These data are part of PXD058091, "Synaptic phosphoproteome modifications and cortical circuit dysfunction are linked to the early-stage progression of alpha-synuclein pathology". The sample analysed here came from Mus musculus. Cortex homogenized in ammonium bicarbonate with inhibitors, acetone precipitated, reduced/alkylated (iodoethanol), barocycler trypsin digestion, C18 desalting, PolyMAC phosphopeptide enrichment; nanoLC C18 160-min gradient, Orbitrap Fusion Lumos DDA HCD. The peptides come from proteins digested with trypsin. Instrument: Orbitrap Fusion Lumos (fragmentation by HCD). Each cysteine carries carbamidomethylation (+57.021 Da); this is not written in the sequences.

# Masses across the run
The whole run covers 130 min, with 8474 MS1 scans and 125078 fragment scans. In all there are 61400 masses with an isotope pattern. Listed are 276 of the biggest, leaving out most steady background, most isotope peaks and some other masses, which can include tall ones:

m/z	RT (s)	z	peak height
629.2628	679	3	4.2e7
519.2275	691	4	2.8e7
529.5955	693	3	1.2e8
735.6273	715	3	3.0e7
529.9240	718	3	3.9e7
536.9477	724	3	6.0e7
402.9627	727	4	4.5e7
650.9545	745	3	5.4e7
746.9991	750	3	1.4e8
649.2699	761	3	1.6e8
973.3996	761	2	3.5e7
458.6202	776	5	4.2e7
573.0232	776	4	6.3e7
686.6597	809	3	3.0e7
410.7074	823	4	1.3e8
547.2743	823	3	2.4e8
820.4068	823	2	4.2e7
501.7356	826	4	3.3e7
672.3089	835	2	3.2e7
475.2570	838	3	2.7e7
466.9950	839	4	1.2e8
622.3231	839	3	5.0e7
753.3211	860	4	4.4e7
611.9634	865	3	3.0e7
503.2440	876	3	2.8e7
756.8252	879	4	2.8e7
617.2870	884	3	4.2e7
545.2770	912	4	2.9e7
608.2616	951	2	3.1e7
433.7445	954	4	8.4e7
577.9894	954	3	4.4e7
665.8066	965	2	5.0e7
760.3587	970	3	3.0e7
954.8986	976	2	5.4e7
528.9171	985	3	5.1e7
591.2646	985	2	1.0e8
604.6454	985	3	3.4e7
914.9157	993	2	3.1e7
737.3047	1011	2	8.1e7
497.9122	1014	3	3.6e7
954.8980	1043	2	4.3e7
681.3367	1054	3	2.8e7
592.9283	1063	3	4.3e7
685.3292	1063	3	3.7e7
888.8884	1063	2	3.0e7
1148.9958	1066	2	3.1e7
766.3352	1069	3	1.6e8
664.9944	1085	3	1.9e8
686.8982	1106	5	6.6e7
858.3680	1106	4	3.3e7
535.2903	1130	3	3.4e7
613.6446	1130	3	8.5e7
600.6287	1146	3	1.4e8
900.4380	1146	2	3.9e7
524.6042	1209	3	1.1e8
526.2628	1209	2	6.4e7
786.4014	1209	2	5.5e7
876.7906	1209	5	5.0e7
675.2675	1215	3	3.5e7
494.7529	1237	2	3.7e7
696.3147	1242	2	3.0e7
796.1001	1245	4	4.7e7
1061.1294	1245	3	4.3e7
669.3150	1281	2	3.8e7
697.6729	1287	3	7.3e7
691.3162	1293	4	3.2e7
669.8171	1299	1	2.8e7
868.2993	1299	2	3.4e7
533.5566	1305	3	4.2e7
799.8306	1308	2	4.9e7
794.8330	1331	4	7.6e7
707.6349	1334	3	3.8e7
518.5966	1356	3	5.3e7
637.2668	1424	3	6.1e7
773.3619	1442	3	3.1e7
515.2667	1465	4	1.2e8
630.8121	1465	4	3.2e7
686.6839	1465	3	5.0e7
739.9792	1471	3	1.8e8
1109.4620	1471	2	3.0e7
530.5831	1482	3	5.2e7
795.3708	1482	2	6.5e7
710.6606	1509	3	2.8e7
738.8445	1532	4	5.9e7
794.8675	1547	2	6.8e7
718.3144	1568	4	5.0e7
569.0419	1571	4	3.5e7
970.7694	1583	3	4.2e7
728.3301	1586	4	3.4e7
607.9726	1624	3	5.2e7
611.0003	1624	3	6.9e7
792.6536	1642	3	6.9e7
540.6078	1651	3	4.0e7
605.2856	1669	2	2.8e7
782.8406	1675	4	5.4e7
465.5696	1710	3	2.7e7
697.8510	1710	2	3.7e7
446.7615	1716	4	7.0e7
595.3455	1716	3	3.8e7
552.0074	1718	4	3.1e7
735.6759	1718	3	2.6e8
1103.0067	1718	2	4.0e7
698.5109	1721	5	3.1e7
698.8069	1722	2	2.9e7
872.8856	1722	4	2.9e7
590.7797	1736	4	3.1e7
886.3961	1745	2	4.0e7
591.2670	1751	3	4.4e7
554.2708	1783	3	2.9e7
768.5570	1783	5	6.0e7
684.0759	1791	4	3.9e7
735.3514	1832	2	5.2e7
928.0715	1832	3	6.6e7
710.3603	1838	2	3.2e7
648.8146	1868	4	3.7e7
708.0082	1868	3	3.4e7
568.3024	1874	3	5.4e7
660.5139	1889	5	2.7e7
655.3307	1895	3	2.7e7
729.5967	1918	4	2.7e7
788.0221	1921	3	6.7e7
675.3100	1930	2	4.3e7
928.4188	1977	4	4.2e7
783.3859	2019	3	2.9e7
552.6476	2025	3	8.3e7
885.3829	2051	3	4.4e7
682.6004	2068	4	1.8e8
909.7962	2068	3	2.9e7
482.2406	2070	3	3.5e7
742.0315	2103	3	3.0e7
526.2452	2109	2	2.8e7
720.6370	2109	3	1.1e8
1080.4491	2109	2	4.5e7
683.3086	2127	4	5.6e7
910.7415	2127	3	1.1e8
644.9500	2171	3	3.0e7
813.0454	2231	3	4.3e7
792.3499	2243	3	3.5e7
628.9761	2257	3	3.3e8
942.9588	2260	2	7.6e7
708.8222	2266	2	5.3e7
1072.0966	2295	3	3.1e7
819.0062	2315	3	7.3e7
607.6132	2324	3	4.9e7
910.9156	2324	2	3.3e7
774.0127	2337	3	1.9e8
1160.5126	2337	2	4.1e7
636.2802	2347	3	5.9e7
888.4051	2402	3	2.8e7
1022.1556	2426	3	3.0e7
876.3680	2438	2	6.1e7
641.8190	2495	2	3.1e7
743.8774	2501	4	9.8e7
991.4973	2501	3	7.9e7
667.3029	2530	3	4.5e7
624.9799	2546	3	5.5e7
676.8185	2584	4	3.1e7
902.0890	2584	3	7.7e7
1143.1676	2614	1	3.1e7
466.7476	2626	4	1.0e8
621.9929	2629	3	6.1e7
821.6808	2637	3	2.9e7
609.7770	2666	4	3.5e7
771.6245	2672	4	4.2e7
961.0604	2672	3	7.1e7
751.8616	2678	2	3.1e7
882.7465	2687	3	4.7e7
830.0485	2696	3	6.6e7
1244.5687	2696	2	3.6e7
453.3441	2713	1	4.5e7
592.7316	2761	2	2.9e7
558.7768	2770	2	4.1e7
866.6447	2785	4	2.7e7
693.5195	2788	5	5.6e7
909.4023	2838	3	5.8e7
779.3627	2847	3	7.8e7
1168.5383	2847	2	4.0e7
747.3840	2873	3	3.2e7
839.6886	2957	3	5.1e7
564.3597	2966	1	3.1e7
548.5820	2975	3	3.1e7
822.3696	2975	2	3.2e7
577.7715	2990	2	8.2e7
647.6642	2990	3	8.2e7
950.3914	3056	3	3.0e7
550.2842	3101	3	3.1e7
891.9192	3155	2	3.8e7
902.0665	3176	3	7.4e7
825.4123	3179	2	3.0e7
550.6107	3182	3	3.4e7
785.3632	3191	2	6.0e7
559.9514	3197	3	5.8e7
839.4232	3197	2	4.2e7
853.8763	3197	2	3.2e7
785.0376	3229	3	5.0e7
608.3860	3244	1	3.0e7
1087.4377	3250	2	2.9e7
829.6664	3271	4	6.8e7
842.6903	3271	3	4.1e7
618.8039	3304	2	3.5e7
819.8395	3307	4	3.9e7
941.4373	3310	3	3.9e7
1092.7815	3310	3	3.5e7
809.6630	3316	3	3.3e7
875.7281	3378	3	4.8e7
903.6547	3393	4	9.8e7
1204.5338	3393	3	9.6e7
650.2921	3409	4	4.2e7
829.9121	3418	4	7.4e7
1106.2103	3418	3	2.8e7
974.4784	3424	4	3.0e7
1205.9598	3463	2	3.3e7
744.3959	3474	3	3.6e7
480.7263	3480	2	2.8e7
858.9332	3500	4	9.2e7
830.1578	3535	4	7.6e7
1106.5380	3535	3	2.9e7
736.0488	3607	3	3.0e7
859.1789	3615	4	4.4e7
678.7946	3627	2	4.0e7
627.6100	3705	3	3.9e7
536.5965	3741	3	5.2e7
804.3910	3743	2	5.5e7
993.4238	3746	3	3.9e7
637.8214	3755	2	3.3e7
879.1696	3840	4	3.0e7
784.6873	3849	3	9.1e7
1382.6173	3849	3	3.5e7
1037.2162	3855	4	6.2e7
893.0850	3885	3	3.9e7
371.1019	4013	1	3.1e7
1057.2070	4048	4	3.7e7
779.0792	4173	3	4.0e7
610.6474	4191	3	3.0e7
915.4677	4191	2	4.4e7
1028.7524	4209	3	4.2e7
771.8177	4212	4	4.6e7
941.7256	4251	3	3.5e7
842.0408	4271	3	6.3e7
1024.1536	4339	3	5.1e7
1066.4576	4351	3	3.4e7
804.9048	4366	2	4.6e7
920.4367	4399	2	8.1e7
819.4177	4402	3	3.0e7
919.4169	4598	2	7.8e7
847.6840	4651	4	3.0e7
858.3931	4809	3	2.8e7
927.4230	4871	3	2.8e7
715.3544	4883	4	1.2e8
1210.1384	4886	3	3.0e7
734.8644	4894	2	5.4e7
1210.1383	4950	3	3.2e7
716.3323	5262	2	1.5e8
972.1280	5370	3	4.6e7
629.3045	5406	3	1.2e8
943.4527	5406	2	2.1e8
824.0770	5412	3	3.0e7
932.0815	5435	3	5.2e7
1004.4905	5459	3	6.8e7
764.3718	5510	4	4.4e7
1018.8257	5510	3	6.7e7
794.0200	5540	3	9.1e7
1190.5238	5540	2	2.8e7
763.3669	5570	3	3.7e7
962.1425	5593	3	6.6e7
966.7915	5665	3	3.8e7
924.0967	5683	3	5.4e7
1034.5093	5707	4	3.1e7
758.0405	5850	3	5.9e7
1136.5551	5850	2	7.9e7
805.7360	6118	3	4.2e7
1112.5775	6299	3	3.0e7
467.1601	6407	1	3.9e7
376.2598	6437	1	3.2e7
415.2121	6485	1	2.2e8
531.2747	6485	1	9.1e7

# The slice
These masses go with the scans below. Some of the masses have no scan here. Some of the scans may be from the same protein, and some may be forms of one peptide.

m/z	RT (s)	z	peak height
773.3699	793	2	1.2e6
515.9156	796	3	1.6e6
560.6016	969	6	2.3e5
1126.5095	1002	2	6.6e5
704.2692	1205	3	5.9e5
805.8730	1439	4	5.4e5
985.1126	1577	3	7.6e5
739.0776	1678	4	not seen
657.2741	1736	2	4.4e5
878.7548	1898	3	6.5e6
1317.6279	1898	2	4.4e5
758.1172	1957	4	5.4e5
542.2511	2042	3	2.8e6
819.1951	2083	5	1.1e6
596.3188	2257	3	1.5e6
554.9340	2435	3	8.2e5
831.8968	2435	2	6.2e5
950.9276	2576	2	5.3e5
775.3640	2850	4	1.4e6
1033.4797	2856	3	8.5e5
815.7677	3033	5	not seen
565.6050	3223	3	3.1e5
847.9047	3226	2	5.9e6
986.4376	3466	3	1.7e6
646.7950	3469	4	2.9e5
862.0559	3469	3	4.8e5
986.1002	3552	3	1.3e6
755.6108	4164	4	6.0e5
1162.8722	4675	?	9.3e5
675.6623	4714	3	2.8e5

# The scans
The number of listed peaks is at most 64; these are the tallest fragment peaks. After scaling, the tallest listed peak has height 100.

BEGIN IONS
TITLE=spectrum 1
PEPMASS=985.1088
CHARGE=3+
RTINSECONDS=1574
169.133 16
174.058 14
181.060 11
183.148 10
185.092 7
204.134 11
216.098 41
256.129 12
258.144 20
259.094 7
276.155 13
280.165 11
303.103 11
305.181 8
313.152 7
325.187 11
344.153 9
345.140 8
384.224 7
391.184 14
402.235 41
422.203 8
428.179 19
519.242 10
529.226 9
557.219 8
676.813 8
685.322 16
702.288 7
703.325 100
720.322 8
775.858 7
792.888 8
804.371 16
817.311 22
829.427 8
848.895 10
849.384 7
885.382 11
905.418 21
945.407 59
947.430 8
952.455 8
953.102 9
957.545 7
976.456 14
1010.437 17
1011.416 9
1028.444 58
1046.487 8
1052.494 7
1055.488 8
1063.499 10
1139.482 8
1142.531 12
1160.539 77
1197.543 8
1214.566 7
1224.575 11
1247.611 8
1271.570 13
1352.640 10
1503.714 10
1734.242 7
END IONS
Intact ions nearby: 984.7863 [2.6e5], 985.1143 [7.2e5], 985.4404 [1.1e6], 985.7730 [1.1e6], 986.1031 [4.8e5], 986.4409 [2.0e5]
Sequence: (+42.01)-MEEGGRDKT(+79.97)PVQSQQPSATTPSGADEK
Est. probability: 0.90
What each peak is: 174.058 is b1 | 185.092 is internal PS | 216.098 is internal QS | 256.129 is internal PSA | 258.144 is y2-H2O | 259.094 is internal EE | 276.155 is y2 | 303.103 is b2 | 313.152 is internal QPS | 325.187 is internal PVQ | 344.153 is internal QSQ | 391.184 is y3 | 428.179 is internal PSGAD | 519.242 is y5 | 557.219 is internal PSGADE | 676.813 is b12-H3PO4 2+ | 685.322 is y7-H2O | 702.288 is b6 | 703.325 is y7 | 720.322 is b13-H3PO4 2+ | 804.371 is y8 | 817.311 is b7 | 905.418 is y9 | 945.407 is b8 | 976.456 is y10 | 1028.444 is b9-H3PO4 | 1063.499 is y11 | 1142.531 is y12-H2O | 1160.539 is y12 | 1197.543 is b23-H3PO4 2+ | 1224.575 is b11-H3PO4 | 1271.570 is y13-NH3 | 1352.640 is b12-H3PO4

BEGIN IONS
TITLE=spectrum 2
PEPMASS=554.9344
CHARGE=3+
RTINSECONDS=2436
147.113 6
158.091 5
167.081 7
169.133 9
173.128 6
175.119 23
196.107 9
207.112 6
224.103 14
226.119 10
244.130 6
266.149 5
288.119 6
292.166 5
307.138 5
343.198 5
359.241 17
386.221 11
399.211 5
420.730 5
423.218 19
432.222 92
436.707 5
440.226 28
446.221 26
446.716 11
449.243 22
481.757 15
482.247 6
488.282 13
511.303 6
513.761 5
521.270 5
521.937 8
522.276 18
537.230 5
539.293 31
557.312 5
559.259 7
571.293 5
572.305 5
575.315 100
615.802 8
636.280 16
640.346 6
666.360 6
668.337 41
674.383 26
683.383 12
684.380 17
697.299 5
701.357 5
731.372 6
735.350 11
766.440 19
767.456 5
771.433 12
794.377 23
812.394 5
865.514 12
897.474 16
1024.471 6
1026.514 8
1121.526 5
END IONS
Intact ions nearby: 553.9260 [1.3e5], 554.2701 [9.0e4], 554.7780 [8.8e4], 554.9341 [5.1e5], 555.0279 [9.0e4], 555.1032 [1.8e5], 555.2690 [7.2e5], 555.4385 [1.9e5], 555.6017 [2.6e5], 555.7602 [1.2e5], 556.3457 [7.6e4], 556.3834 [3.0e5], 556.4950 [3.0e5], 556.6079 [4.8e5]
Sequence: RGPEVEGS(+79.97)PVSEALR
Est. probability: 0.99
What each peak is: 158.091 is y1-NH3 | 175.119 is y1 | 288.119 is internal SEA | 359.241 is y3 | 386.221 is y7 2+ | 420.730 is y8-H3PO4 2+ | 440.226 is b4 | 446.221 is b9-H3PO4 2+ | 449.243 is y9-H3PO4 2+ | 488.282 is y4 | 513.761 is y10-H3PO4 2+ | 522.276 is parent-H3PO4 3+ | 539.293 is b5 | 575.315 is y5 | 668.337 is b6 | 674.383 is y6 | 771.433 is y7 | 794.377 is b8-H3PO4 | 897.474 is y9-H3PO4 | 1026.514 is y10-H3PO4

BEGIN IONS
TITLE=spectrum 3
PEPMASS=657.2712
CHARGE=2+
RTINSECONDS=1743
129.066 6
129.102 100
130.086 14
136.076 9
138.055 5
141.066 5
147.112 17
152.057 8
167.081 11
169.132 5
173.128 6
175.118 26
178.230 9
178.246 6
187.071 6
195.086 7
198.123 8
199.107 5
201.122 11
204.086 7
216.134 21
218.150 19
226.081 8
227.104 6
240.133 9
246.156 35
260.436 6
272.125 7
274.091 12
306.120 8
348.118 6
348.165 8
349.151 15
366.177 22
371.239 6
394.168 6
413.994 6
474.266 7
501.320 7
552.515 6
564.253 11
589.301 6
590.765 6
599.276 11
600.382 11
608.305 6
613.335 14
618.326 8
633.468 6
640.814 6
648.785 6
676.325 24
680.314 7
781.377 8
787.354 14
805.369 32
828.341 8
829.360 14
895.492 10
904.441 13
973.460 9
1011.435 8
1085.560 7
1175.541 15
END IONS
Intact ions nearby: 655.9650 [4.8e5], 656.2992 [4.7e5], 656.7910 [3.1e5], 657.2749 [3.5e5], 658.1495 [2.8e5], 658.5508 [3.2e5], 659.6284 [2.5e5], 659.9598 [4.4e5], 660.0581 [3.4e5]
Sequence: QNS(+79.97)VESDLDAR
Est. probability: 0.99
What each peak is: 175.118 is y1 | 226.081 is b2-NH3 | 246.156 is y2 | 474.266 is y4 | 589.301 is y5 | 676.325 is y6 | 787.354 is y7-H2O | 805.369 is y7 | 904.441 is y8 | 973.460 is y9-H3PO4

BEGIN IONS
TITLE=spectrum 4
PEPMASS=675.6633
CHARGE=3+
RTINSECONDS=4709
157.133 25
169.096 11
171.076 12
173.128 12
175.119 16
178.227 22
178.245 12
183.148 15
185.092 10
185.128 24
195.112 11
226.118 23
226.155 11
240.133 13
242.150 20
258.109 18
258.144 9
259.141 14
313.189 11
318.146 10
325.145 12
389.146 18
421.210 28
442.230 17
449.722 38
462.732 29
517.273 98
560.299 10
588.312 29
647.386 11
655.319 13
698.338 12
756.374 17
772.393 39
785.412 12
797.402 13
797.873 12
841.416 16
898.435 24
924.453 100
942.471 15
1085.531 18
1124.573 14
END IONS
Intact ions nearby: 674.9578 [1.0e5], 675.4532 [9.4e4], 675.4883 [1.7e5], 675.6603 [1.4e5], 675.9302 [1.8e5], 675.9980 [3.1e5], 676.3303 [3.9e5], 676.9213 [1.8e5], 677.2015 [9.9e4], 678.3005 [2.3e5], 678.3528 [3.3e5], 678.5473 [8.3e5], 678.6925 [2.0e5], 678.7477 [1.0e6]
Sequence: LAIQEMVSLTS(+79.97)PSAPASSR
Est. probability: 0.90
What each peak is: 157.133 is a2 | 175.119 is y1 | 185.128 is b2 | 240.133 is internal APA | 259.141 is y5 2+ | 313.189 is internal AIQ | 318.146 is internal MVS | 389.146 is internal QEM | 421.210 is y9-H3PO4 2+ | 442.230 is internal AIQE | 517.273 is y5 | 588.312 is y6 | 772.393 is y8 | 785.412 is b7 | 841.416 is y9-H3PO4 | 942.471 is y10-H3PO4

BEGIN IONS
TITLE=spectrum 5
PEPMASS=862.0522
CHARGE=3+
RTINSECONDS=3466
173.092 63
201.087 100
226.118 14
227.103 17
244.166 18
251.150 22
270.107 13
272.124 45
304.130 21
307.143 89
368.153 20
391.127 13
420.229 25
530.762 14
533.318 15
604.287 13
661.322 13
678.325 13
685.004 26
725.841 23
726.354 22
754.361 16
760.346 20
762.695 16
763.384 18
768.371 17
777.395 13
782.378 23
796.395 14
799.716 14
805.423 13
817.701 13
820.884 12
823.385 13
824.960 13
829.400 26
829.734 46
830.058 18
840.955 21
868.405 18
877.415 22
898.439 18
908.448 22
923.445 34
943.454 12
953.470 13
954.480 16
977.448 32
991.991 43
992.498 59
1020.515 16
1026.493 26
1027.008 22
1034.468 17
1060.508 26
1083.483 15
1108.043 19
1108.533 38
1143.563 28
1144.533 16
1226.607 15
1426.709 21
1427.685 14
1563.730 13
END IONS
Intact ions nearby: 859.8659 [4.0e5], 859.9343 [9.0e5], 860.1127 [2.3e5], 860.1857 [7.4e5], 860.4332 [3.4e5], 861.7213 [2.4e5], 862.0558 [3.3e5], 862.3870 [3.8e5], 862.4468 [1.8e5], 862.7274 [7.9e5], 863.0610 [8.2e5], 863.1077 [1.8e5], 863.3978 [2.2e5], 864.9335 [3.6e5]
Sequence: AEAYS(+79.97)PAENREILHCTEIICK
Est. probability: 0.90
What each peak is: 173.092 is a2 | 201.087 is b2 | 251.150 is internal LH | 272.124 is b3 | 307.143 is y2 | 391.127 is internal CTE | 420.229 is y3 | 533.318 is y4 | 777.395 is y12-H2O 2+ | 782.378 is b14-H3PO4 2+ | 829.400 is parent-H3PO4 3+ | 829.734 is parent-H3PO4 3+ M+1 | 923.445 is y7 | 943.454 is y15 2+ | 977.448 is b17-H3PO4 2+ | 991.991 is y16 2+ | 992.498 is y16 2+ M+1 | 1026.493 is y17-H3PO4 2+ | 1060.508 is y8 | 1108.043 is y18-H3PO4 2+ | 1143.563 is y19-H3PO4 2+ | 1426.709 is b13-H3PO4 | 1563.730 is b14-H3PO4

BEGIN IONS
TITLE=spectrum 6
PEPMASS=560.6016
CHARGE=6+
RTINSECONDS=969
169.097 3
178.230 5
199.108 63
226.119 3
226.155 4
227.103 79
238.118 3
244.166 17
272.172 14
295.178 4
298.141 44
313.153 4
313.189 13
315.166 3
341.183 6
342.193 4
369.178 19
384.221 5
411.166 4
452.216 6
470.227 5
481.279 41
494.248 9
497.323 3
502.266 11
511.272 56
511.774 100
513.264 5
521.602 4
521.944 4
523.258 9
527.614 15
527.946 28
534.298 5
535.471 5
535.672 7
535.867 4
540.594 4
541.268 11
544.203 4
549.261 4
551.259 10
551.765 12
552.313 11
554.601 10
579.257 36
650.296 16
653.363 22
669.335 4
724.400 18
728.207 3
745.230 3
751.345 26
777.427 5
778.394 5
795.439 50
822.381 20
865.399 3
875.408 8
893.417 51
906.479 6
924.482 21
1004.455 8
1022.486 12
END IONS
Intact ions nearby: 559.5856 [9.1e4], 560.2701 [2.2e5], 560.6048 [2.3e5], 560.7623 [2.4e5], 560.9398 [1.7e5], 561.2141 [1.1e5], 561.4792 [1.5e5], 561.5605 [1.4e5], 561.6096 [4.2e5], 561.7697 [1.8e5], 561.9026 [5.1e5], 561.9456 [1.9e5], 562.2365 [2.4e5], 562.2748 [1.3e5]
Sequence: (-17.03)-QEAPSTKGPDPEPTQPGTVKNPPEAATAPAS(+79.97)PK
Est. probability: 0.90
What each peak is: 169.097 is internal AP | 199.108 is internal PT | 226.119 is internal QP | 226.155 is y2-H2O | 227.103 is internal PE | 244.166 is y2 | 298.141 is internal EAP | 313.189 is y3-H3PO4 | 315.166 is internal AATA | 341.183 is internal ATAP | 369.178 is internal PEAA | 411.166 is y3 | 470.227 is internal PEAAT | 481.279 is y5-H3PO4 | 511.272 is y11-H3PO4 2+ | 541.268 is internal PEAATA | 551.259 is y11-H2O 2+ | 551.765 is y11-H2O 2+ M+1 | 552.313 is y6-H3PO4 | 579.257 is y5 | 650.296 is y6 | 653.363 is y7-H3PO4 | 724.400 is y8-H3PO4 | 751.345 is y7 | 795.439 is y9-H3PO4 | 822.381 is y8 | 875.408 is y9-H2O | 893.417 is y9 | 924.482 is y10-H3PO4 | 1004.455 is y10-H2O

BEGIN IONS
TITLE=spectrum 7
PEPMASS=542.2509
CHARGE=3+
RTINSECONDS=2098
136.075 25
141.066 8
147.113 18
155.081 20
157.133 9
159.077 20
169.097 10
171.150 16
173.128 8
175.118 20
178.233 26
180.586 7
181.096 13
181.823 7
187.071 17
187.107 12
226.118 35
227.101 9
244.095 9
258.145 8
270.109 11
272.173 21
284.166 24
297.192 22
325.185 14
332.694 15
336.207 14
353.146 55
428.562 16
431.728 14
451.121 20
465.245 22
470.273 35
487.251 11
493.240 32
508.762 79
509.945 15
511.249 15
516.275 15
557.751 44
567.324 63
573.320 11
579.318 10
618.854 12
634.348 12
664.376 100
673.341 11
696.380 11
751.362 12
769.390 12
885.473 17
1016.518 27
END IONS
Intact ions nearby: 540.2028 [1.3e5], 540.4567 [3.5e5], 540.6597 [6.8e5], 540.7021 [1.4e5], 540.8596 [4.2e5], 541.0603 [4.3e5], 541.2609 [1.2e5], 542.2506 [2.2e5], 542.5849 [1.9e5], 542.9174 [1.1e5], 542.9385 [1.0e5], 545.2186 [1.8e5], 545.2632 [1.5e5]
Sequence: GEGPAVPGDT(+79.97)PPPTPR
Est. probability: 0.99
What each peak is: 155.081 is internal GP | 159.077 is a2 | 169.097 is internal PA | 175.118 is y1 | 187.071 is b2 | 226.118 is internal GPA | 244.095 is b3 | 270.109 is internal PGD | 272.173 is y2 | 284.166 is y5 2+ | 325.185 is internal GPAV | 332.694 is y6 2+ | 431.728 is y8-H3PO4 2+ | 451.121 is internal PGDT(+79.97) | 470.273 is y4 | 493.240 is b6-H2O | 508.762 is y10-H3PO4 2+ | 511.249 is b6 | 557.751 is y10 2+ | 567.324 is y5 | 664.376 is y6 | 1016.518 is y10-H3PO4

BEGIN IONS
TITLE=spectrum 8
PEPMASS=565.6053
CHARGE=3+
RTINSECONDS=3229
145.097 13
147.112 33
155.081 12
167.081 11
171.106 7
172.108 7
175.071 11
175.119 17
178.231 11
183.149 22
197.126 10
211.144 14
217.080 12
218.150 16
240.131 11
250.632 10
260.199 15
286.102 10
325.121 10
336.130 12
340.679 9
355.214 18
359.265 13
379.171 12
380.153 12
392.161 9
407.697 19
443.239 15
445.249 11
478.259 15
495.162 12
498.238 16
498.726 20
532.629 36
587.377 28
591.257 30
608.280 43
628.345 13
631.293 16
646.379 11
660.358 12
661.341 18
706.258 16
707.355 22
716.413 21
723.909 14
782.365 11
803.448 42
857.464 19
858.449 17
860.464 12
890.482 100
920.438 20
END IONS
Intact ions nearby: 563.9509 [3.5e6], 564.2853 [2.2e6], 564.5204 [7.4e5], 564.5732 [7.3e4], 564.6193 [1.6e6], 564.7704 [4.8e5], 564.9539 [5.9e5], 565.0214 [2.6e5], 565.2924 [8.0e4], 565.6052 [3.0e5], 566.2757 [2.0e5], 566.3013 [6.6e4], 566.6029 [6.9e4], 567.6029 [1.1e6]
Sequence: QAQS(+79.97)PGGVSSEVEVLK
Est. probability: 0.99
What each peak is: 147.112 is y1 | 172.108 is a2 | 260.199 is y2 | 359.265 is y3 | 495.162 is b4 | 587.377 is y5 | 608.280 is b7-H3PO4 | 706.258 is b7 | 707.355 is b8-H3PO4 | 716.413 is y6 | 803.448 is y7 | 890.482 is y8

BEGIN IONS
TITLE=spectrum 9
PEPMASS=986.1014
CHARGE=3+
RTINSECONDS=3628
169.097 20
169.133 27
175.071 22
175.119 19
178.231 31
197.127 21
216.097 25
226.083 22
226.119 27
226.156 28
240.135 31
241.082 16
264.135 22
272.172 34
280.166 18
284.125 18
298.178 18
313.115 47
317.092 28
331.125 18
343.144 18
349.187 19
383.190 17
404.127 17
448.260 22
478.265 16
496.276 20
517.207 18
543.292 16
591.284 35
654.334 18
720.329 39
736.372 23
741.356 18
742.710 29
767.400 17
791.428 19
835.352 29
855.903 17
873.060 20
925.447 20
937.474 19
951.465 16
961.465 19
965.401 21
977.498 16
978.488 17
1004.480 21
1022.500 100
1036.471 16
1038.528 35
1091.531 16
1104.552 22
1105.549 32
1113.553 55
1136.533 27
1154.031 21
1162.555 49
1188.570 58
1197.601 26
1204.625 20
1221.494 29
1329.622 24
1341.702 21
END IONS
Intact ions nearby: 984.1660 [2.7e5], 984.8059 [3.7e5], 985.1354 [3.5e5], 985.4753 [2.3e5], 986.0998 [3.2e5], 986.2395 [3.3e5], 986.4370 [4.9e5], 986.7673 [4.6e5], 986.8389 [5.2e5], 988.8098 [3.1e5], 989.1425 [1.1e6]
Sequence: SSCSLPPSLTTSTLAS(+79.97)PS(+79.97)PPSSGHSTPR
Est. probability: 0.70
Next best: another sequence or form, probability 0.30
What each peak is: 175.071 is b2 | 175.119 is y1 | 272.172 is y2 | 280.166 is internal SLP-H2O | 298.178 is internal SLP | 317.092 is b3-H2O | 404.127 is b4-H2O | 496.276 is internal PPSLT | 517.207 is b5-H2O | 654.334 is y6 | 741.356 is y7 | 925.447 is y9 | 1004.480 is y10-H2O | 1022.500 is y10 | 1091.531 is y11-H3PO4 | 1162.555 is y23-H3PO4 2+ | 1188.570 is y12-H3PO4

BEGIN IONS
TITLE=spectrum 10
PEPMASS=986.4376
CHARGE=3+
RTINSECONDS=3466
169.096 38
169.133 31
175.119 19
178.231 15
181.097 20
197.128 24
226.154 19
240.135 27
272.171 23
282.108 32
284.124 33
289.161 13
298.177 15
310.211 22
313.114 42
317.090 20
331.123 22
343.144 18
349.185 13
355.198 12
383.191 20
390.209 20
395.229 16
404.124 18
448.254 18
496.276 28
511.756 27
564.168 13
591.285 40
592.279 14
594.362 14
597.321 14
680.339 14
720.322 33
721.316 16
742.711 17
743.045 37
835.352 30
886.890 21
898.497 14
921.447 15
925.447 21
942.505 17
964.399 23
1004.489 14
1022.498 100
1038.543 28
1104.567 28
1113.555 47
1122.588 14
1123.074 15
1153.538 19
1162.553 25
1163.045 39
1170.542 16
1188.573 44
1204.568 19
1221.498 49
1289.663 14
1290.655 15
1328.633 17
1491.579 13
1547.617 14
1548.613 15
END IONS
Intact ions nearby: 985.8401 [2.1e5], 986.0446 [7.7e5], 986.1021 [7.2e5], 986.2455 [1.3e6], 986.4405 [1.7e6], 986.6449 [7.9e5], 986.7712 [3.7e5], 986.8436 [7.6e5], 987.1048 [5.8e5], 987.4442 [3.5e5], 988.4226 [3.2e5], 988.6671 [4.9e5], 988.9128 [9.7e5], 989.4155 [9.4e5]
Sequence: SSCSLPPSLTTSTLAS(+79.97)PS(+79.97)PPSSGHSTPR picked at isotope +1
Est. probability: 0.70
Next best: another sequence or form, probability 0.30
What each peak is: 175.119 is y1 | 272.171 is y2 | 298.177 is internal SLP | 317.090 is b3-H2O | 395.229 is internal SLPP | 404.124 is b4-H2O | 496.276 is internal PPSLT | 511.756 is y10 2+ | 597.321 is internal PPSLTT | 925.447 is y9 | 1004.489 is y10-H2O | 1022.498 is y10 | 1162.553 is y23-H3PO4 2+ | 1163.045 is y23-H3PO4 2+ M+1 | 1188.573 is y12-H3PO4

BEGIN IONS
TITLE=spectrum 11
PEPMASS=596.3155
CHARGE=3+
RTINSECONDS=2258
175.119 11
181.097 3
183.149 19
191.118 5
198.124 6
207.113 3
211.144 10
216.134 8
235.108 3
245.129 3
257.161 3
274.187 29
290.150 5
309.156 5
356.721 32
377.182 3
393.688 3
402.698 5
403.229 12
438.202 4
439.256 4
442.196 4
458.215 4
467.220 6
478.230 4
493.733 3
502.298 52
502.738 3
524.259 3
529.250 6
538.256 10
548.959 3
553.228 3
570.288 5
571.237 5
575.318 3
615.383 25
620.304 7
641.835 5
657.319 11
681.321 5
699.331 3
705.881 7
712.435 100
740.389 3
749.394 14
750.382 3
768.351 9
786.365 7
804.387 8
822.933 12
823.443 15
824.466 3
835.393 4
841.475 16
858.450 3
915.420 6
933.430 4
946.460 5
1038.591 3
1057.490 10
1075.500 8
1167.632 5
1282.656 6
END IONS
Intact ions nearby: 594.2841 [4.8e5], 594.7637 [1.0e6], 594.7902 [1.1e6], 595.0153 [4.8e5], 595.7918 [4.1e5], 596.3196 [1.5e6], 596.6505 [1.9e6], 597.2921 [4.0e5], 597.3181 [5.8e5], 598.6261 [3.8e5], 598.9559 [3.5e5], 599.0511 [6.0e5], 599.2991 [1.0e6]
Sequence: AAFSKDES(-18.01)KEPIVEVR
Est. probability: 0.85
Next best: another sequence or form, probability 0.15
What each peak is: 175.119 is y1 | 183.149 is internal PI-CO | 198.124 is internal S(-18.01)K | 207.113 is internal FS-CO | 211.144 is internal PI | 216.134 is internal SK | 235.108 is internal FS | 257.161 is y2-NH3 | 274.187 is y2 | 290.150 is b3 | 356.721 is y6 2+ | 377.182 is b4 | 403.229 is y3 | 439.256 is internal EPIV | 442.196 is internal KDES(-18.01) | 478.230 is internal FSKD | 502.298 is y4 | 529.250 is b10-H2O 2+ | 538.256 is b10 2+ | 548.959 is y14 3+ | 575.318 is y10-H2O 2+ | 615.383 is y5 | 620.304 is b6 | 641.835 is y11 2+ | 705.881 is y12 2+ | 712.435 is y6 | 740.389 is y13-H2O 2+ | 749.394 is y13 2+ | 822.933 is y14 2+ | 841.475 is y7 | 858.450 is y15 2+ | 946.460 is b9 | 1038.591 is y9 | 1057.490 is b10-H2O | 1075.500 is b10 | 1167.632 is y10 | 1282.656 is y11

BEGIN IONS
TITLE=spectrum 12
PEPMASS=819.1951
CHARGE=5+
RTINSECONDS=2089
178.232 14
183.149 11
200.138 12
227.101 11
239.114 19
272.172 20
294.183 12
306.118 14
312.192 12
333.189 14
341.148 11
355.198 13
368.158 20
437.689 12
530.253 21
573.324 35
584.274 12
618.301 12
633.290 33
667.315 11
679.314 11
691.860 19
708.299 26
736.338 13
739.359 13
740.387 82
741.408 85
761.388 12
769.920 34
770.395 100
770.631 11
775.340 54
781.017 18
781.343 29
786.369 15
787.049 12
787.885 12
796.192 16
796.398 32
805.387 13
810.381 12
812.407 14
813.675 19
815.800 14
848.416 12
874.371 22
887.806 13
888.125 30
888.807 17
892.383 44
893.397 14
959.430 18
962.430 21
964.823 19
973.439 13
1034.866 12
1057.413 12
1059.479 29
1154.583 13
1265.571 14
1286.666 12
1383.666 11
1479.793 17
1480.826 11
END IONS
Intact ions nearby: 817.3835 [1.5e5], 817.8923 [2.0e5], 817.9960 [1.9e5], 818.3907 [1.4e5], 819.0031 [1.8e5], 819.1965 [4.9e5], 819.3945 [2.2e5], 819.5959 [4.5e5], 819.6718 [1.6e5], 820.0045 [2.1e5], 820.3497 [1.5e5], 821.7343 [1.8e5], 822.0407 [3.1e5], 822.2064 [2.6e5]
Sequence: HTEPNETT(+79.97)PLTEPEKGPVETKSEPPESEAKPAPTEVK picked at isotope +1
Est. probability: 0.60
Next best: HTEPNET(+79.97)TPLTEPEKGPVETKSEPPESEAKPAPTEVK picked at isotope +1, probability 0.25; another sequence or form, probability 0.15
What each peak is for the leading candidate: 239.114 is b2 | 294.183 is internal PLT-H2O | 312.192 is internal PLT | 341.148 is internal EPN | 355.198 is internal PEK | 368.158 is b3 | 573.324 is y5 | 691.860 is y13 2+ | 708.299 is b6 | 740.387 is y14 2+ | 741.408 is y7 | 796.398 is y15-NH3 2+ | 848.416 is y16 2+ | 887.806 is y25 3+ | 892.383 is b8-H3PO4 | 1479.793 is y14

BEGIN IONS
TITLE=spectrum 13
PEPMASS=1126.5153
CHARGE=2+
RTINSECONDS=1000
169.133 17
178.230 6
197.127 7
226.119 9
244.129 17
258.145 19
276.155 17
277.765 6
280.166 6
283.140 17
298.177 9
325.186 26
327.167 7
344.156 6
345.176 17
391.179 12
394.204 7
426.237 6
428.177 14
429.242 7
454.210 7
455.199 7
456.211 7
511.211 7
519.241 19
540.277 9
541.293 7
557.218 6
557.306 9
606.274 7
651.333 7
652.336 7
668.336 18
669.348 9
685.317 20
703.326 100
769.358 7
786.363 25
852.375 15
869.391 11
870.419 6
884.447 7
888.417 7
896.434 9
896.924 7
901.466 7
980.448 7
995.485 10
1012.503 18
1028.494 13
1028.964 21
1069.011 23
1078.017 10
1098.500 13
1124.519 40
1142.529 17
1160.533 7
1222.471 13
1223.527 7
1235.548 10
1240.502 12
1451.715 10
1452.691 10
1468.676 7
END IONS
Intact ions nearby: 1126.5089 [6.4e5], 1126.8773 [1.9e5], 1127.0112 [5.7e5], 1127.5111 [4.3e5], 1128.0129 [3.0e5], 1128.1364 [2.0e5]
Against scan 1, this peptide measures about 701.29 Da lighter. Recurring here: scan 1's y2, y3, y5 and y7.
Sequence: DKTPVQSQQPSATT(+79.97)PSGADEK
Est. probability: 0.80
Next best: another sequence or form, probability 0.20
What each peak is: 169.133 is internal PV-CO | 197.127 is internal PV | 226.119 is b2-H2O | 244.129 is b2 | 258.145 is y2-H2O | 276.155 is y2 | 280.166 is internal TPV-H2O | 298.177 is internal TPV | 325.186 is internal PVQ | 327.167 is b3-H2O | 344.156 is internal QSQ | 345.176 is b3 | 391.179 is y3 | 426.237 is internal TPVQ | 428.177 is internal PSGAD | 519.241 is y5 | 540.277 is internal PVQSQ | 541.293 is b5 | 557.218 is internal PSGADE | 606.274 is y6 | 652.336 is b6-NH3 | 668.336 is internal PVQSQQ | 669.348 is b6 | 685.317 is y7-H2O | 703.326 is y7 | 786.363 is y8-H3PO4 | 884.447 is b8 | 995.485 is b9-NH3 | 1012.503 is b9 | 1142.529 is y12-H3PO4 | 1240.502 is y12 | 1451.715 is b14-H3PO4

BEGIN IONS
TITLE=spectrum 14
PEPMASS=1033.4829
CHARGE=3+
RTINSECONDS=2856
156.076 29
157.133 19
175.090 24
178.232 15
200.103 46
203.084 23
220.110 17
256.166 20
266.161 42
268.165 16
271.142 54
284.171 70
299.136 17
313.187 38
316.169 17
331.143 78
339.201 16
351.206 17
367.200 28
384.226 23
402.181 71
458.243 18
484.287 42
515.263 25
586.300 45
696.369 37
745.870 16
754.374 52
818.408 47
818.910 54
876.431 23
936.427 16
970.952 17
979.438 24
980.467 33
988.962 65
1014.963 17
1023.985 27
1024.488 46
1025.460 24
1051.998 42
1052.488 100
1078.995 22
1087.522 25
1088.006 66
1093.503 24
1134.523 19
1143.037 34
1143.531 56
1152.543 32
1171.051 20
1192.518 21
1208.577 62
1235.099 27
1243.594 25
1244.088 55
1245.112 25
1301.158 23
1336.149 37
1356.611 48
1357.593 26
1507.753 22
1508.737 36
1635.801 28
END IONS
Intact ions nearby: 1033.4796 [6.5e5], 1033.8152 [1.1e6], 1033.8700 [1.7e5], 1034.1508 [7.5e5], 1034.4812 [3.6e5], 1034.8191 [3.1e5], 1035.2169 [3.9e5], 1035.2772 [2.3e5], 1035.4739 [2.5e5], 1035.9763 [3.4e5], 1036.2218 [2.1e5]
Sequence: MAQALALQAGS(+79.97)PEDGAPPRGSESTPDSLHK
Est. probability: 0.90
What each peak is: 175.090 is a2 | 203.084 is b2 | 256.166 is internal ALA | 266.161 is y2-H2O | 271.142 is internal AQA | 284.171 is y2 | 313.187 is internal QAL | 331.143 is b3 | 384.226 is internal AQAL | 402.181 is b4 | 484.287 is y4 | 515.263 is b5 | 586.300 is b6 | 696.369 is y6 | 745.870 is y14-NH3 2+ | 754.374 is y14 2+ | 818.408 is y16 2+ | 818.910 is y16 2+ M+1 | 980.467 is y19-NH3 2+ | 988.962 is y19 2+ | 1051.998 is y21-H3PO4 2+ | 1087.522 is y22-H3PO4 2+ | 1243.594 is y25-H3PO4 2+ | 1244.088 is y25-H3PO4 2+ M+1 | 1507.753 is y14 | 1635.801 is y16

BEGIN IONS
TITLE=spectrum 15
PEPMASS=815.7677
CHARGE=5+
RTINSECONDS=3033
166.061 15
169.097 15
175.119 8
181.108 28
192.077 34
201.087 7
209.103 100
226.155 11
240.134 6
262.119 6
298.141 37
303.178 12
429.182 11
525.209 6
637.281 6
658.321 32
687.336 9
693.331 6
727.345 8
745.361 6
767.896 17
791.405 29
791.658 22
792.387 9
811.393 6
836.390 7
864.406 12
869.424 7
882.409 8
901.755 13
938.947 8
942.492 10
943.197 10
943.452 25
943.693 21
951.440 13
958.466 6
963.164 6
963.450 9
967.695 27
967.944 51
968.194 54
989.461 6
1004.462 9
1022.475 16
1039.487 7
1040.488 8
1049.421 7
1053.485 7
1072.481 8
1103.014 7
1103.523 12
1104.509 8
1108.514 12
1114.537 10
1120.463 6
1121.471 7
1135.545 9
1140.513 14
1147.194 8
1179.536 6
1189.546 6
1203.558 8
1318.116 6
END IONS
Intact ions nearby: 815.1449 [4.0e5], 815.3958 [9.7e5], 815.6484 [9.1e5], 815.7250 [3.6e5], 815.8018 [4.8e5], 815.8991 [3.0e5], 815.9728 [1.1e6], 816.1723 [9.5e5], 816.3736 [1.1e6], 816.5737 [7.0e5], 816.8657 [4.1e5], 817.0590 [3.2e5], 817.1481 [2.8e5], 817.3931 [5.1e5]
Sequence: AHPAEMPKEDSTTFANREDSVVAETQLAS(+79.97)HSPEEQR
Est. probability: 0.50
Next best: AHPAEMPKEDSTTFANREDSVVAETQLASHS(+79.97)PEEQR, probability 0.40
What each peak is for the leading candidate: 175.119 is y1 | 181.108 is a2 | 209.103 is b2 | 298.141 is internal PAE | 303.178 is y2 | 429.182 is internal PAEM | 525.209 is y8 2+ | 637.281 is b6 | 658.321 is y5 | 727.345 is y6-H2O | 745.361 is y6 | 864.406 is b16 2+ | 882.409 is y7 | 951.440 is y8-H3PO4 | 1022.475 is y9-H3PO4 | 1049.421 is y8 | 1120.463 is y9 | 1121.471 is y9 M+1 | 1135.545 is y10-H3PO4

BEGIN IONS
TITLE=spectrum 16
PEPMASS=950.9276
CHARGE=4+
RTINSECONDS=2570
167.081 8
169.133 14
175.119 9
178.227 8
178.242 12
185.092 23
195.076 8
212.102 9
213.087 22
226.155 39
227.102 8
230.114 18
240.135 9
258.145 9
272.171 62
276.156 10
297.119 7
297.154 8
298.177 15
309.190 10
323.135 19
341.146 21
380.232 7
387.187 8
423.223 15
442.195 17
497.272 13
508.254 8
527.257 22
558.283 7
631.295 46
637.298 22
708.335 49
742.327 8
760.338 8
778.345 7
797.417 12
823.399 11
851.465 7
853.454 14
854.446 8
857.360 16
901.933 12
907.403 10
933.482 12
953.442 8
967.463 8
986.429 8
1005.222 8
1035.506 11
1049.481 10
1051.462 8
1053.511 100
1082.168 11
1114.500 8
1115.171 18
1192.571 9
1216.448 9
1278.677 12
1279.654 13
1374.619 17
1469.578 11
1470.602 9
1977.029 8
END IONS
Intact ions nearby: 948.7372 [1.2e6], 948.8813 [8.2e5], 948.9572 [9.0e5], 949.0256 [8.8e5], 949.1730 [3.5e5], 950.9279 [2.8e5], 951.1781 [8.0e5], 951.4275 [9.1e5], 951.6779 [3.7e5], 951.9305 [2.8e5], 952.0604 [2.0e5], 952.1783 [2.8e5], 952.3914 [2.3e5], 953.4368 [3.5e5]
Sequence: ETQTPVTAQPKEDEEEEDDVAT(+79.97)PKPPVEPEEEK
Est. probability: 0.55
Next best: ETQT(+79.97)PVTAQPKEDEEEEDDVATPKPPVEPEEEK, probability 0.15; ET(+79.97)QTPVTAQPKEDEEEEDDVATPKPPVEPEEEK, probability 0.10; ETQTPVT(+79.97)AQPKEDEEEEDDVATPKPPVEPEEEK, probability 0.05
What each peak is for the leading candidate: 213.087 is b2-H2O | 258.145 is y2-H2O | 276.156 is y2 | 297.154 is internal AQP | 298.177 is internal TPV | 341.146 is b3-H2O | 387.187 is y3-H2O | 423.223 is internal PPVE | 442.195 is b4-H2O | 497.272 is internal PVTAQ | 527.257 is y9 2+ | 631.295 is y5 | 742.327 is y6-H2O | 760.338 is y6 | 986.429 is y17-NH3 2+ | 1035.506 is b10-H2O | 1053.511 is b10 | 1082.168 is y28 3+ | 1114.500 is y29 3+ | 1278.677 is y11 | 1374.619 is b24 2+

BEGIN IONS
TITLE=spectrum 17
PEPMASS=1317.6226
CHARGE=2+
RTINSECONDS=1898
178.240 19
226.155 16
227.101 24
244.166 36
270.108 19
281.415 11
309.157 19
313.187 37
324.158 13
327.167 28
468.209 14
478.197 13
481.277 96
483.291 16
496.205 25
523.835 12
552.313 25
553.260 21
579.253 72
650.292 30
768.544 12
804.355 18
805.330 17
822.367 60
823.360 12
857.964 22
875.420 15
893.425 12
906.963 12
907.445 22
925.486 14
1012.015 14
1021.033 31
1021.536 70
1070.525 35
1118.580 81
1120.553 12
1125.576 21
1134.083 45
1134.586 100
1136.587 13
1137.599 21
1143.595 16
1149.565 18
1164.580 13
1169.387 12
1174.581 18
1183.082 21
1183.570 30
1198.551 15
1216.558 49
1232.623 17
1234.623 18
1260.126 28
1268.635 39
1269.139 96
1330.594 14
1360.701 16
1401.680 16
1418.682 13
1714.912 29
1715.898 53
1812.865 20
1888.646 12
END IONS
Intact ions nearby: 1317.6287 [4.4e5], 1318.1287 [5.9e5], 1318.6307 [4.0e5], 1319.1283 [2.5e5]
Relative to scan 6, the neutral mass is about 724.34 Da lighter. Recurring here: that scan's y2, y5, y6 and y9.
Sequence: GPDPEPTQPGTVKNPPEAATAPAS(+79.97)PK
Est. probability: 0.99
What each peak is: 226.155 is y2-H2O | 227.101 is internal PE | 244.166 is y2 | 270.108 is b3 | 309.157 is internal NPP | 313.187 is y3-H3PO4 | 324.158 is internal PEP | 327.167 is internal PTQ | 468.209 is a5 | 478.197 is b5-H2O | 481.277 is y5-H3PO4 | 483.291 is internal PGTVK | 496.205 is b5 | 552.313 is y6-H3PO4 | 553.260 is internal PEPTQ | 579.253 is y5 | 650.292 is y6 | 804.355 is b8-H2O | 805.330 is b8-NH3 | 822.367 is b8 | 857.964 is y18-H3PO4 2+ | 893.425 is y9 | 906.963 is y18 2+ | 1021.033 is y21-H3PO4 2+ | 1021.536 is y11-H3PO4 | 1118.580 is y12-H3PO4 | 1134.083 is y23-H3PO4 2+ | 1134.586 is y23-H3PO4 2+ M+1 | 1174.581 is y23-NH3 2+ | 1183.082 is y23 2+ | 1198.551 is y12-H2O | 1216.558 is y12 | 1232.623 is y13-H3PO4 | 1268.635 is parent-H3PO4 2+ | 1269.139 is parent-H3PO4 2+ M+1 | 1330.594 is y13 | 1360.701 is y14-H3PO4 | 1401.680 is b14-NH3 | 1418.682 is b14 | 1714.912 is y18-H3PO4 | 1812.865 is b18

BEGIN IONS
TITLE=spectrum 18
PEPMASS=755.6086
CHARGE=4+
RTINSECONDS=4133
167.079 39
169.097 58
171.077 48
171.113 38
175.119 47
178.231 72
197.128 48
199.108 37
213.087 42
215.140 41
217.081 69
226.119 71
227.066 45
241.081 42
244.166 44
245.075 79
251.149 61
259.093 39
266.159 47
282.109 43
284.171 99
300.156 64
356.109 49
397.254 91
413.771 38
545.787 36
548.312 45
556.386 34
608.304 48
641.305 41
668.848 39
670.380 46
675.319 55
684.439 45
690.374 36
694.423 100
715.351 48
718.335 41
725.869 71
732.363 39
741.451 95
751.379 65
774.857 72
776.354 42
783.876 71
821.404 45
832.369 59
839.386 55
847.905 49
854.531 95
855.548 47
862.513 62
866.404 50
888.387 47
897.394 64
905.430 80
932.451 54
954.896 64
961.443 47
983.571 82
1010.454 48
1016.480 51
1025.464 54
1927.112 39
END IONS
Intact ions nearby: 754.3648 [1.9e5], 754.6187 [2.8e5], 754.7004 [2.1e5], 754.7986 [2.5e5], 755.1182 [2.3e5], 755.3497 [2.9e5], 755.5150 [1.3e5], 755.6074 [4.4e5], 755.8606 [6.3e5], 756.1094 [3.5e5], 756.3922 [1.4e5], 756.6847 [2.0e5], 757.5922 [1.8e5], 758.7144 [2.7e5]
Sequence: VKLTLEGLEEDEDDDDDKVS(+79.97)PTVLHK
Est. probability: 0.90
What each peak is: 266.159 is y2-H2O | 284.171 is y2 | 300.156 is internal LEG | 397.254 is y3 | 684.439 is b6 | 694.423 is y6 | 725.869 is y13-H3PO4 2+ | 741.451 is b7 | 774.857 is y13 2+ | 832.369 is y14 2+ | 847.905 is y15-H3PO4 2+ | 854.531 is b8 | 862.513 is y8-H3PO4 | 983.571 is b9

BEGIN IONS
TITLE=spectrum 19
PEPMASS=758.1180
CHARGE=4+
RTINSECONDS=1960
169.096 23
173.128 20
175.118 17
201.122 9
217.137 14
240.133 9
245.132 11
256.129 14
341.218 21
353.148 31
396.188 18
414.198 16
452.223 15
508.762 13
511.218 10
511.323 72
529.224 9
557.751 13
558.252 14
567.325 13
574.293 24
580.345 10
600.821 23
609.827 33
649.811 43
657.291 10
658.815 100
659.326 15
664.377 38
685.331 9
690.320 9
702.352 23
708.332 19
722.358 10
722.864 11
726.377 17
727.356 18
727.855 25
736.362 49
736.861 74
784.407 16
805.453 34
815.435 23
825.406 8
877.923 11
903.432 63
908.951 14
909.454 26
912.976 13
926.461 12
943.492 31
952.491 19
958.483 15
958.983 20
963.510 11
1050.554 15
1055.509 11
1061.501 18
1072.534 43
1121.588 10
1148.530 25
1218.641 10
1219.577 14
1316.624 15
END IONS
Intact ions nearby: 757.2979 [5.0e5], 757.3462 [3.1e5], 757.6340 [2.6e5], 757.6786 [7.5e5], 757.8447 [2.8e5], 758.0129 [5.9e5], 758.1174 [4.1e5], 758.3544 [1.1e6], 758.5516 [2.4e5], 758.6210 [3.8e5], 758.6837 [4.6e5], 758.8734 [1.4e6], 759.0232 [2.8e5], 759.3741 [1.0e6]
Compared with scan 7, this peptide measures about 1404.71 Da heavier. Recurring here: scan 7's y1, y5, y6 and y10 2+.
Sequence: TNHVSKEEAGVPRGEGPAVPGDT(+79.97)PPPTPR
Est. probability: 0.90
What each peak is: 175.118 is y1 | 414.198 is y7-H2O 2+ | 452.223 is b4 | 508.762 is y10-H3PO4 2+ | 557.751 is y10 2+ | 558.252 is y10 2+ M+1 | 567.325 is y5 | 664.377 is y6 | 702.352 is y21 3+ | 722.864 is b14-H2O 2+ | 908.951 is b18 2+ | 909.454 is b18 2+ M+1 | 958.483 is b19 2+ | 958.983 is b19 2+ M+1

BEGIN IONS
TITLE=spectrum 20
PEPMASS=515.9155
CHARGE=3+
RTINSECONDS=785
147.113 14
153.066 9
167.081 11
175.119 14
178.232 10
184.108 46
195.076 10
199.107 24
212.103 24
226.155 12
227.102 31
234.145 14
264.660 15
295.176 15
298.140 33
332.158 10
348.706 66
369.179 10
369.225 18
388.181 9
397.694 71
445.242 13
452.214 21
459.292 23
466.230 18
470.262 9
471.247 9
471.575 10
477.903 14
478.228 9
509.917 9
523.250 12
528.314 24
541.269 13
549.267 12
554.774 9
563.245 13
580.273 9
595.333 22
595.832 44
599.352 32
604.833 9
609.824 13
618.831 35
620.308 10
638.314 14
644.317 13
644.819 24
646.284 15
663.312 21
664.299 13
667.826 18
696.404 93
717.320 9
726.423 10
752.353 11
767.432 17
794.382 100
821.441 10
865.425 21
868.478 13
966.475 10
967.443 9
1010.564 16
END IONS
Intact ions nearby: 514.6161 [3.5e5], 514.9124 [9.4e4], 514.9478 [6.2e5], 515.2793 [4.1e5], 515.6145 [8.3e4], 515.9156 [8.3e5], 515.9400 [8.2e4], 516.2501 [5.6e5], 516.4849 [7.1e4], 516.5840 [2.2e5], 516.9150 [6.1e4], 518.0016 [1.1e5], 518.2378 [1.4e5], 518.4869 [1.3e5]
Sequence: NPPEAATAPAS(+79.97)PKSK
Est. probability: 0.99
What each peak is: 147.113 is y1 | 184.108 is a2 | 195.076 is b2-NH3 | 199.107 is internal PE-CO | 212.103 is b2 | 226.155 is internal PK | 227.102 is internal PE | 234.145 is y2 | 264.660 is y5-H3PO4 2+ | 298.140 is internal PEA | 348.706 is y7-H3PO4 2+ | 369.179 is internal PEAA | 397.694 is y7 2+ | 459.292 is y4 | 466.230 is internal PPEAA | 470.262 is y10-H3PO4 2+ | 477.903 is y14 3+ | 509.917 is parent-H2O 3+ | 528.314 is y5-H3PO4 | 554.774 is y11 2+ | 563.245 is b6-NH3 | 580.273 is b6 | 599.352 is y6-H3PO4 | 618.831 is y13-H3PO4 2+ | 663.312 is b7-H2O | 664.299 is b7-NH3 | 667.826 is y13 2+ | 696.404 is y7-H3PO4 | 752.353 is b8 | 794.382 is y7 | 865.425 is y8 | 966.475 is y9 | 1010.564 is y11-H3PO4

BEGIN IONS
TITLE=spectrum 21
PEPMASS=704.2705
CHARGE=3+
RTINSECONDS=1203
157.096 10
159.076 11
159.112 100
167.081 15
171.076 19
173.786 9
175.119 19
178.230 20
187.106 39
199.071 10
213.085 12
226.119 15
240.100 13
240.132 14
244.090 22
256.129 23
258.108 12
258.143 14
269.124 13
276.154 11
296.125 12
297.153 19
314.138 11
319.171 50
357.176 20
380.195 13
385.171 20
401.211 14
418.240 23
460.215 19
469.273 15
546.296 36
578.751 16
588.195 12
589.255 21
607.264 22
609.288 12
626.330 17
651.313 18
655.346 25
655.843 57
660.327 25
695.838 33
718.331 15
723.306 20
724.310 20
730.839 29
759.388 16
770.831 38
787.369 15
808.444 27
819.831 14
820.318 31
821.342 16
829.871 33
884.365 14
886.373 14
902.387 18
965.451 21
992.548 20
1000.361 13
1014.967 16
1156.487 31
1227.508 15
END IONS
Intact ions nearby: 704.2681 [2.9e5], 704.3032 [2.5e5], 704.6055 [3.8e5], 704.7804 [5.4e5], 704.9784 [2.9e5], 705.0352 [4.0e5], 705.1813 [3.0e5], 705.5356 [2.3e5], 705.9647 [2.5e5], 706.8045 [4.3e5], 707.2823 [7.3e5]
Sequence: SVS(+79.97)TPSEAGSQDS(+79.97)GDGAVGSR
Est. probability: 0.25
Next best: SVST(+79.97)PSEAGSQDS(+79.97)GDGAVGSR, probability 0.25; SVSTPSEAGS(+79.97)QDS(+79.97)GDGAVGSR, probability 0.20; SVSTPS(+79.97)EAGSQDS(+79.97)GDGAVGSR, probability 0.15
What each peak is for the leading candidate: 159.112 is a2 | 175.119 is y1 | 187.106 is b2 | 244.090 is internal DGA | 256.129 is b3-H3PO4 | 258.108 is internal EAG | 319.171 is y3 | 357.176 is b4-H3PO4 | 385.171 is internal PSEA | 401.211 is y4-NH3 | 418.240 is y4 | 546.296 is y6 | 718.331 is y8 | 787.369 is y9-H3PO4 | 819.831 is y17-H2O 2+ | 820.318 is y17-NH3 2+ | 902.387 is y10-H3PO4 | 1000.361 is y10

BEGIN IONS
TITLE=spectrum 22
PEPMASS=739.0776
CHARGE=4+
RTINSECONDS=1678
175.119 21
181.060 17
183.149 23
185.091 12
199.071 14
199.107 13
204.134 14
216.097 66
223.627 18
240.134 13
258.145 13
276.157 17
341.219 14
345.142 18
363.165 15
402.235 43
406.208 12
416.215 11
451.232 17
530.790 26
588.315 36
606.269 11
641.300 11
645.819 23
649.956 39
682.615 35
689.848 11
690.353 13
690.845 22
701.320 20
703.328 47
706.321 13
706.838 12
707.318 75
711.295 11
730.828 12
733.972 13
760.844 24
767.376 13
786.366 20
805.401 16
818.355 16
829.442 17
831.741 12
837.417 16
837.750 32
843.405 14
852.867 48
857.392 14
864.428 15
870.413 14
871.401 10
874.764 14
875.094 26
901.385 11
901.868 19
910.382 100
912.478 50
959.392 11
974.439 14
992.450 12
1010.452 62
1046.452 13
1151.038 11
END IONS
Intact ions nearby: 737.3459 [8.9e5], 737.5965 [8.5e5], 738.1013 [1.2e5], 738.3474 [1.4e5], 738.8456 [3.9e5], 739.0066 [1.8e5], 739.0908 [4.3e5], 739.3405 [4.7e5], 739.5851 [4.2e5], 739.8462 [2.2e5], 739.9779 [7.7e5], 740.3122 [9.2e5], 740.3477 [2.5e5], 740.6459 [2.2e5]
Sequence: (+42.01)-MEEGGRDKTPVQSQQPSATT(+79.97)PSGADEK
Est. probability: 0.40
Next best: (+42.01)-MEEGGRDKTPVQSQQPS(+79.97)ATTPSGADEK, probability 0.15; (+42.01)-MEEGGRDKTPVQSQQPSAT(+79.97)TPSGADEK, probability 0.05; another sequence or form, probability 0.40
What each peak is for the leading candidate: 258.145 is y2-H2O | 276.157 is y2 | 606.269 is y6 | 703.328 is y7 | 786.366 is y8-H3PO4 | 857.392 is b15 2+ | 1046.452 is b9

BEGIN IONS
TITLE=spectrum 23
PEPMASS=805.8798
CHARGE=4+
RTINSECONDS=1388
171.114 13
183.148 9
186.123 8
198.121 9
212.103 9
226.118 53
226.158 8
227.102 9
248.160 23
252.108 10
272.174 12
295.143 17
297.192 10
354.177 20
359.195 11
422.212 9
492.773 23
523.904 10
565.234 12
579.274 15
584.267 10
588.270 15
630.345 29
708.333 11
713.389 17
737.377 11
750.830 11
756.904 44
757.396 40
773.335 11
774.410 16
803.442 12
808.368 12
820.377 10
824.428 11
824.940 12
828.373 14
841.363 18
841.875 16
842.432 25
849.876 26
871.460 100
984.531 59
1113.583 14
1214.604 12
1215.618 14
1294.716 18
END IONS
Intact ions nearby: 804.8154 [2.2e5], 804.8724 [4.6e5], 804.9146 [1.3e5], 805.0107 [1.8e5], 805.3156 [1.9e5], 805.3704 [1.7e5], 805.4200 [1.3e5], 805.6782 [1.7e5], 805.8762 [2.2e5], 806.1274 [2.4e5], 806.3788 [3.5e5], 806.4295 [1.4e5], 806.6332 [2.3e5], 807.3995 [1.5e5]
Sequence: TPNHDGGKHTEPNETT(+79.97)PLTEPEKGPVETK
Est. probability: 0.50
Next best: TPNHDGGKHT(+79.97)EPNETTPLTEPEKGPVETK, probability 0.15; T(+79.97)PNHDGGKHTEPNETTPLTEPEKGPVETK, probability 0.15; TPNHDGGKHTEPNET(+79.97)TPLTEPEKGPVETK, probability 0.05
What each peak is for the leading candidate: 171.114 is a2 | 248.160 is y2 | 295.143 is b3-H2O | 359.195 is y3-H2O | 492.773 is y9 2+ | 565.234 is b5 | 630.345 is y6 | 808.368 is b15 2+ | 849.876 is b16-H3PO4 2+ | 984.531 is y9 | 1113.583 is y10 | 1214.604 is y11 | 1215.618 is y11 M+1

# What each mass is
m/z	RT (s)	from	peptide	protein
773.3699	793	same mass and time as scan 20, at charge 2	NPPEAATAPAS(+79.97)PKSK	Ncam1
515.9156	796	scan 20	NPPEAATAPAS(+79.97)PKSK	Ncam1
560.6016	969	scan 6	(-17.03)-QEAPSTKGPDPEPTQPGTVKNPPEAATAPAS(+79.97)PK	Ncam1
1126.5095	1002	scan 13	DKTPVQSQQPSATT(+79.97)PSGADEK (uncertain)	Psmd2, if the peptide is right
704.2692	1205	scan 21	SVS(+79.97)TPSEAGSQDS(+79.97)GDGAVGSR (site uncertain)	Dync1i2
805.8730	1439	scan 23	TPNHDGGKHTEPNETT(+79.97)PLTEPEKGPVETK (site uncertain)	a variant or close relative of Ncam1
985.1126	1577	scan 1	(+42.01)-MEEGGRDKT(+79.97)PVQSQQPSATTPSGADEK	Psmd2
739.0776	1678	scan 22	(+42.01)-MEEGGRDKTPVQSQQPSATT(+79.97)PSGADEK (only a guess)	Psmd2, if the peptide is right
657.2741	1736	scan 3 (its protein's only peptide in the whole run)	QNS(+79.97)VESDLDAR	Bptf (rests on one peptide)
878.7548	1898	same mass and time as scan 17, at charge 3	GPDPEPTQPGTVKNPPEAATAPAS(+79.97)PK	Ncam1
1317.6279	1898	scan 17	GPDPEPTQPGTVKNPPEAATAPAS(+79.97)PK	Ncam1
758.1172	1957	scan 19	TNHVSKEEAGVPRGEGPAVPGDT(+79.97)PPPTPR	Ppfia3
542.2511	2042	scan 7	GEGPAVPGDT(+79.97)PPPTPR	Ppfia3
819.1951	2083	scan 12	HTEPNETT(+79.97)PLTEPEKGPVETKSEPPESEAKPAPTEVK picked at isotope +1 (site uncertain)	a variant or close relative of Ncam1
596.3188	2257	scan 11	AAFSKDES(-18.01)KEPIVEVR	Ncam1
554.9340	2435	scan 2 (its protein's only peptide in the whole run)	RGPEVEGS(+79.97)PVSEALR	Brwd1 (rests on one peptide)
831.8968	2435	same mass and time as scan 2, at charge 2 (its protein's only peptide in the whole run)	RGPEVEGS(+79.97)PVSEALR	Brwd1 (rests on one peptide)
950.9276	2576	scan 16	ETQTPVTAQPKEDEEEEDDVAT(+79.97)PKPPVEPEEEK (site uncertain)	Dync1i2
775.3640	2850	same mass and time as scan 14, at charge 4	MAQALALQAGS(+79.97)PEDGAPPRGSESTPDSLHK	Ppfia3
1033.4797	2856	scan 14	MAQALALQAGS(+79.97)PEDGAPPRGSESTPDSLHK	Ppfia3
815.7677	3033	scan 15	AHPAEMPKEDSTTFANREDSVVAETQLAS(+79.97)HSPEEQR (site uncertain)	Lmo7
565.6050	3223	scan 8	QAQS(+79.97)PGGVSSEVEVLK	Ppfia3
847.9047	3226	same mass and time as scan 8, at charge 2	QAQS(+79.97)PGGVSSEVEVLK	Ppfia3
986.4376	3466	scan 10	SSCSLPPSLTTSTLAS(+79.97)PS(+79.97)PPSSGHSTPR picked at isotope +1 (uncertain)	Ppfia3, if the peptide is right
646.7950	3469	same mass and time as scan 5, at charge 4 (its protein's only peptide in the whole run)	AEAYS(+79.97)PAENREILHCTEIICK	Abcd2 (rests on one peptide)
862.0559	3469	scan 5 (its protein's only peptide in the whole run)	AEAYS(+79.97)PAENREILHCTEIICK	Abcd2 (rests on one peptide)
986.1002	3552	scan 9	SSCSLPPSLTTSTLAS(+79.97)PS(+79.97)PPSSGHSTPR (uncertain)	Ppfia3, if the peptide is right
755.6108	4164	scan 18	VKLTLEGLEEDEDDDDDKVS(+79.97)PTVLHK	Gpcpd1
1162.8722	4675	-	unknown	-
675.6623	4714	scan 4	LAIQEMVSLTS(+79.97)PSAPASSR	Ppfia3

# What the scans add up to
- Scans 4, 7, 8, 14 and 19: 5 peptides of Liprin-alpha-3 (Ppfia3, P60469). These scans cover residues 139-154, 692-720, 727-756 and 896-914 of its 1194 residues. Scans 9 and 10 may belong here too.
- Scans 6, 11, 12, 17, 20 and 23: 6 peptides of Neural cell adhesion molecule 1 (Ncam1, P13595) or of its close relatives.
- Scans 16 and 21: 2 peptides of Cytoplasmic dynein 1 intermediate chain 2 (Dync1i2, O88487). These scans cover residues 86-106 and 133-165 of its 612 residues.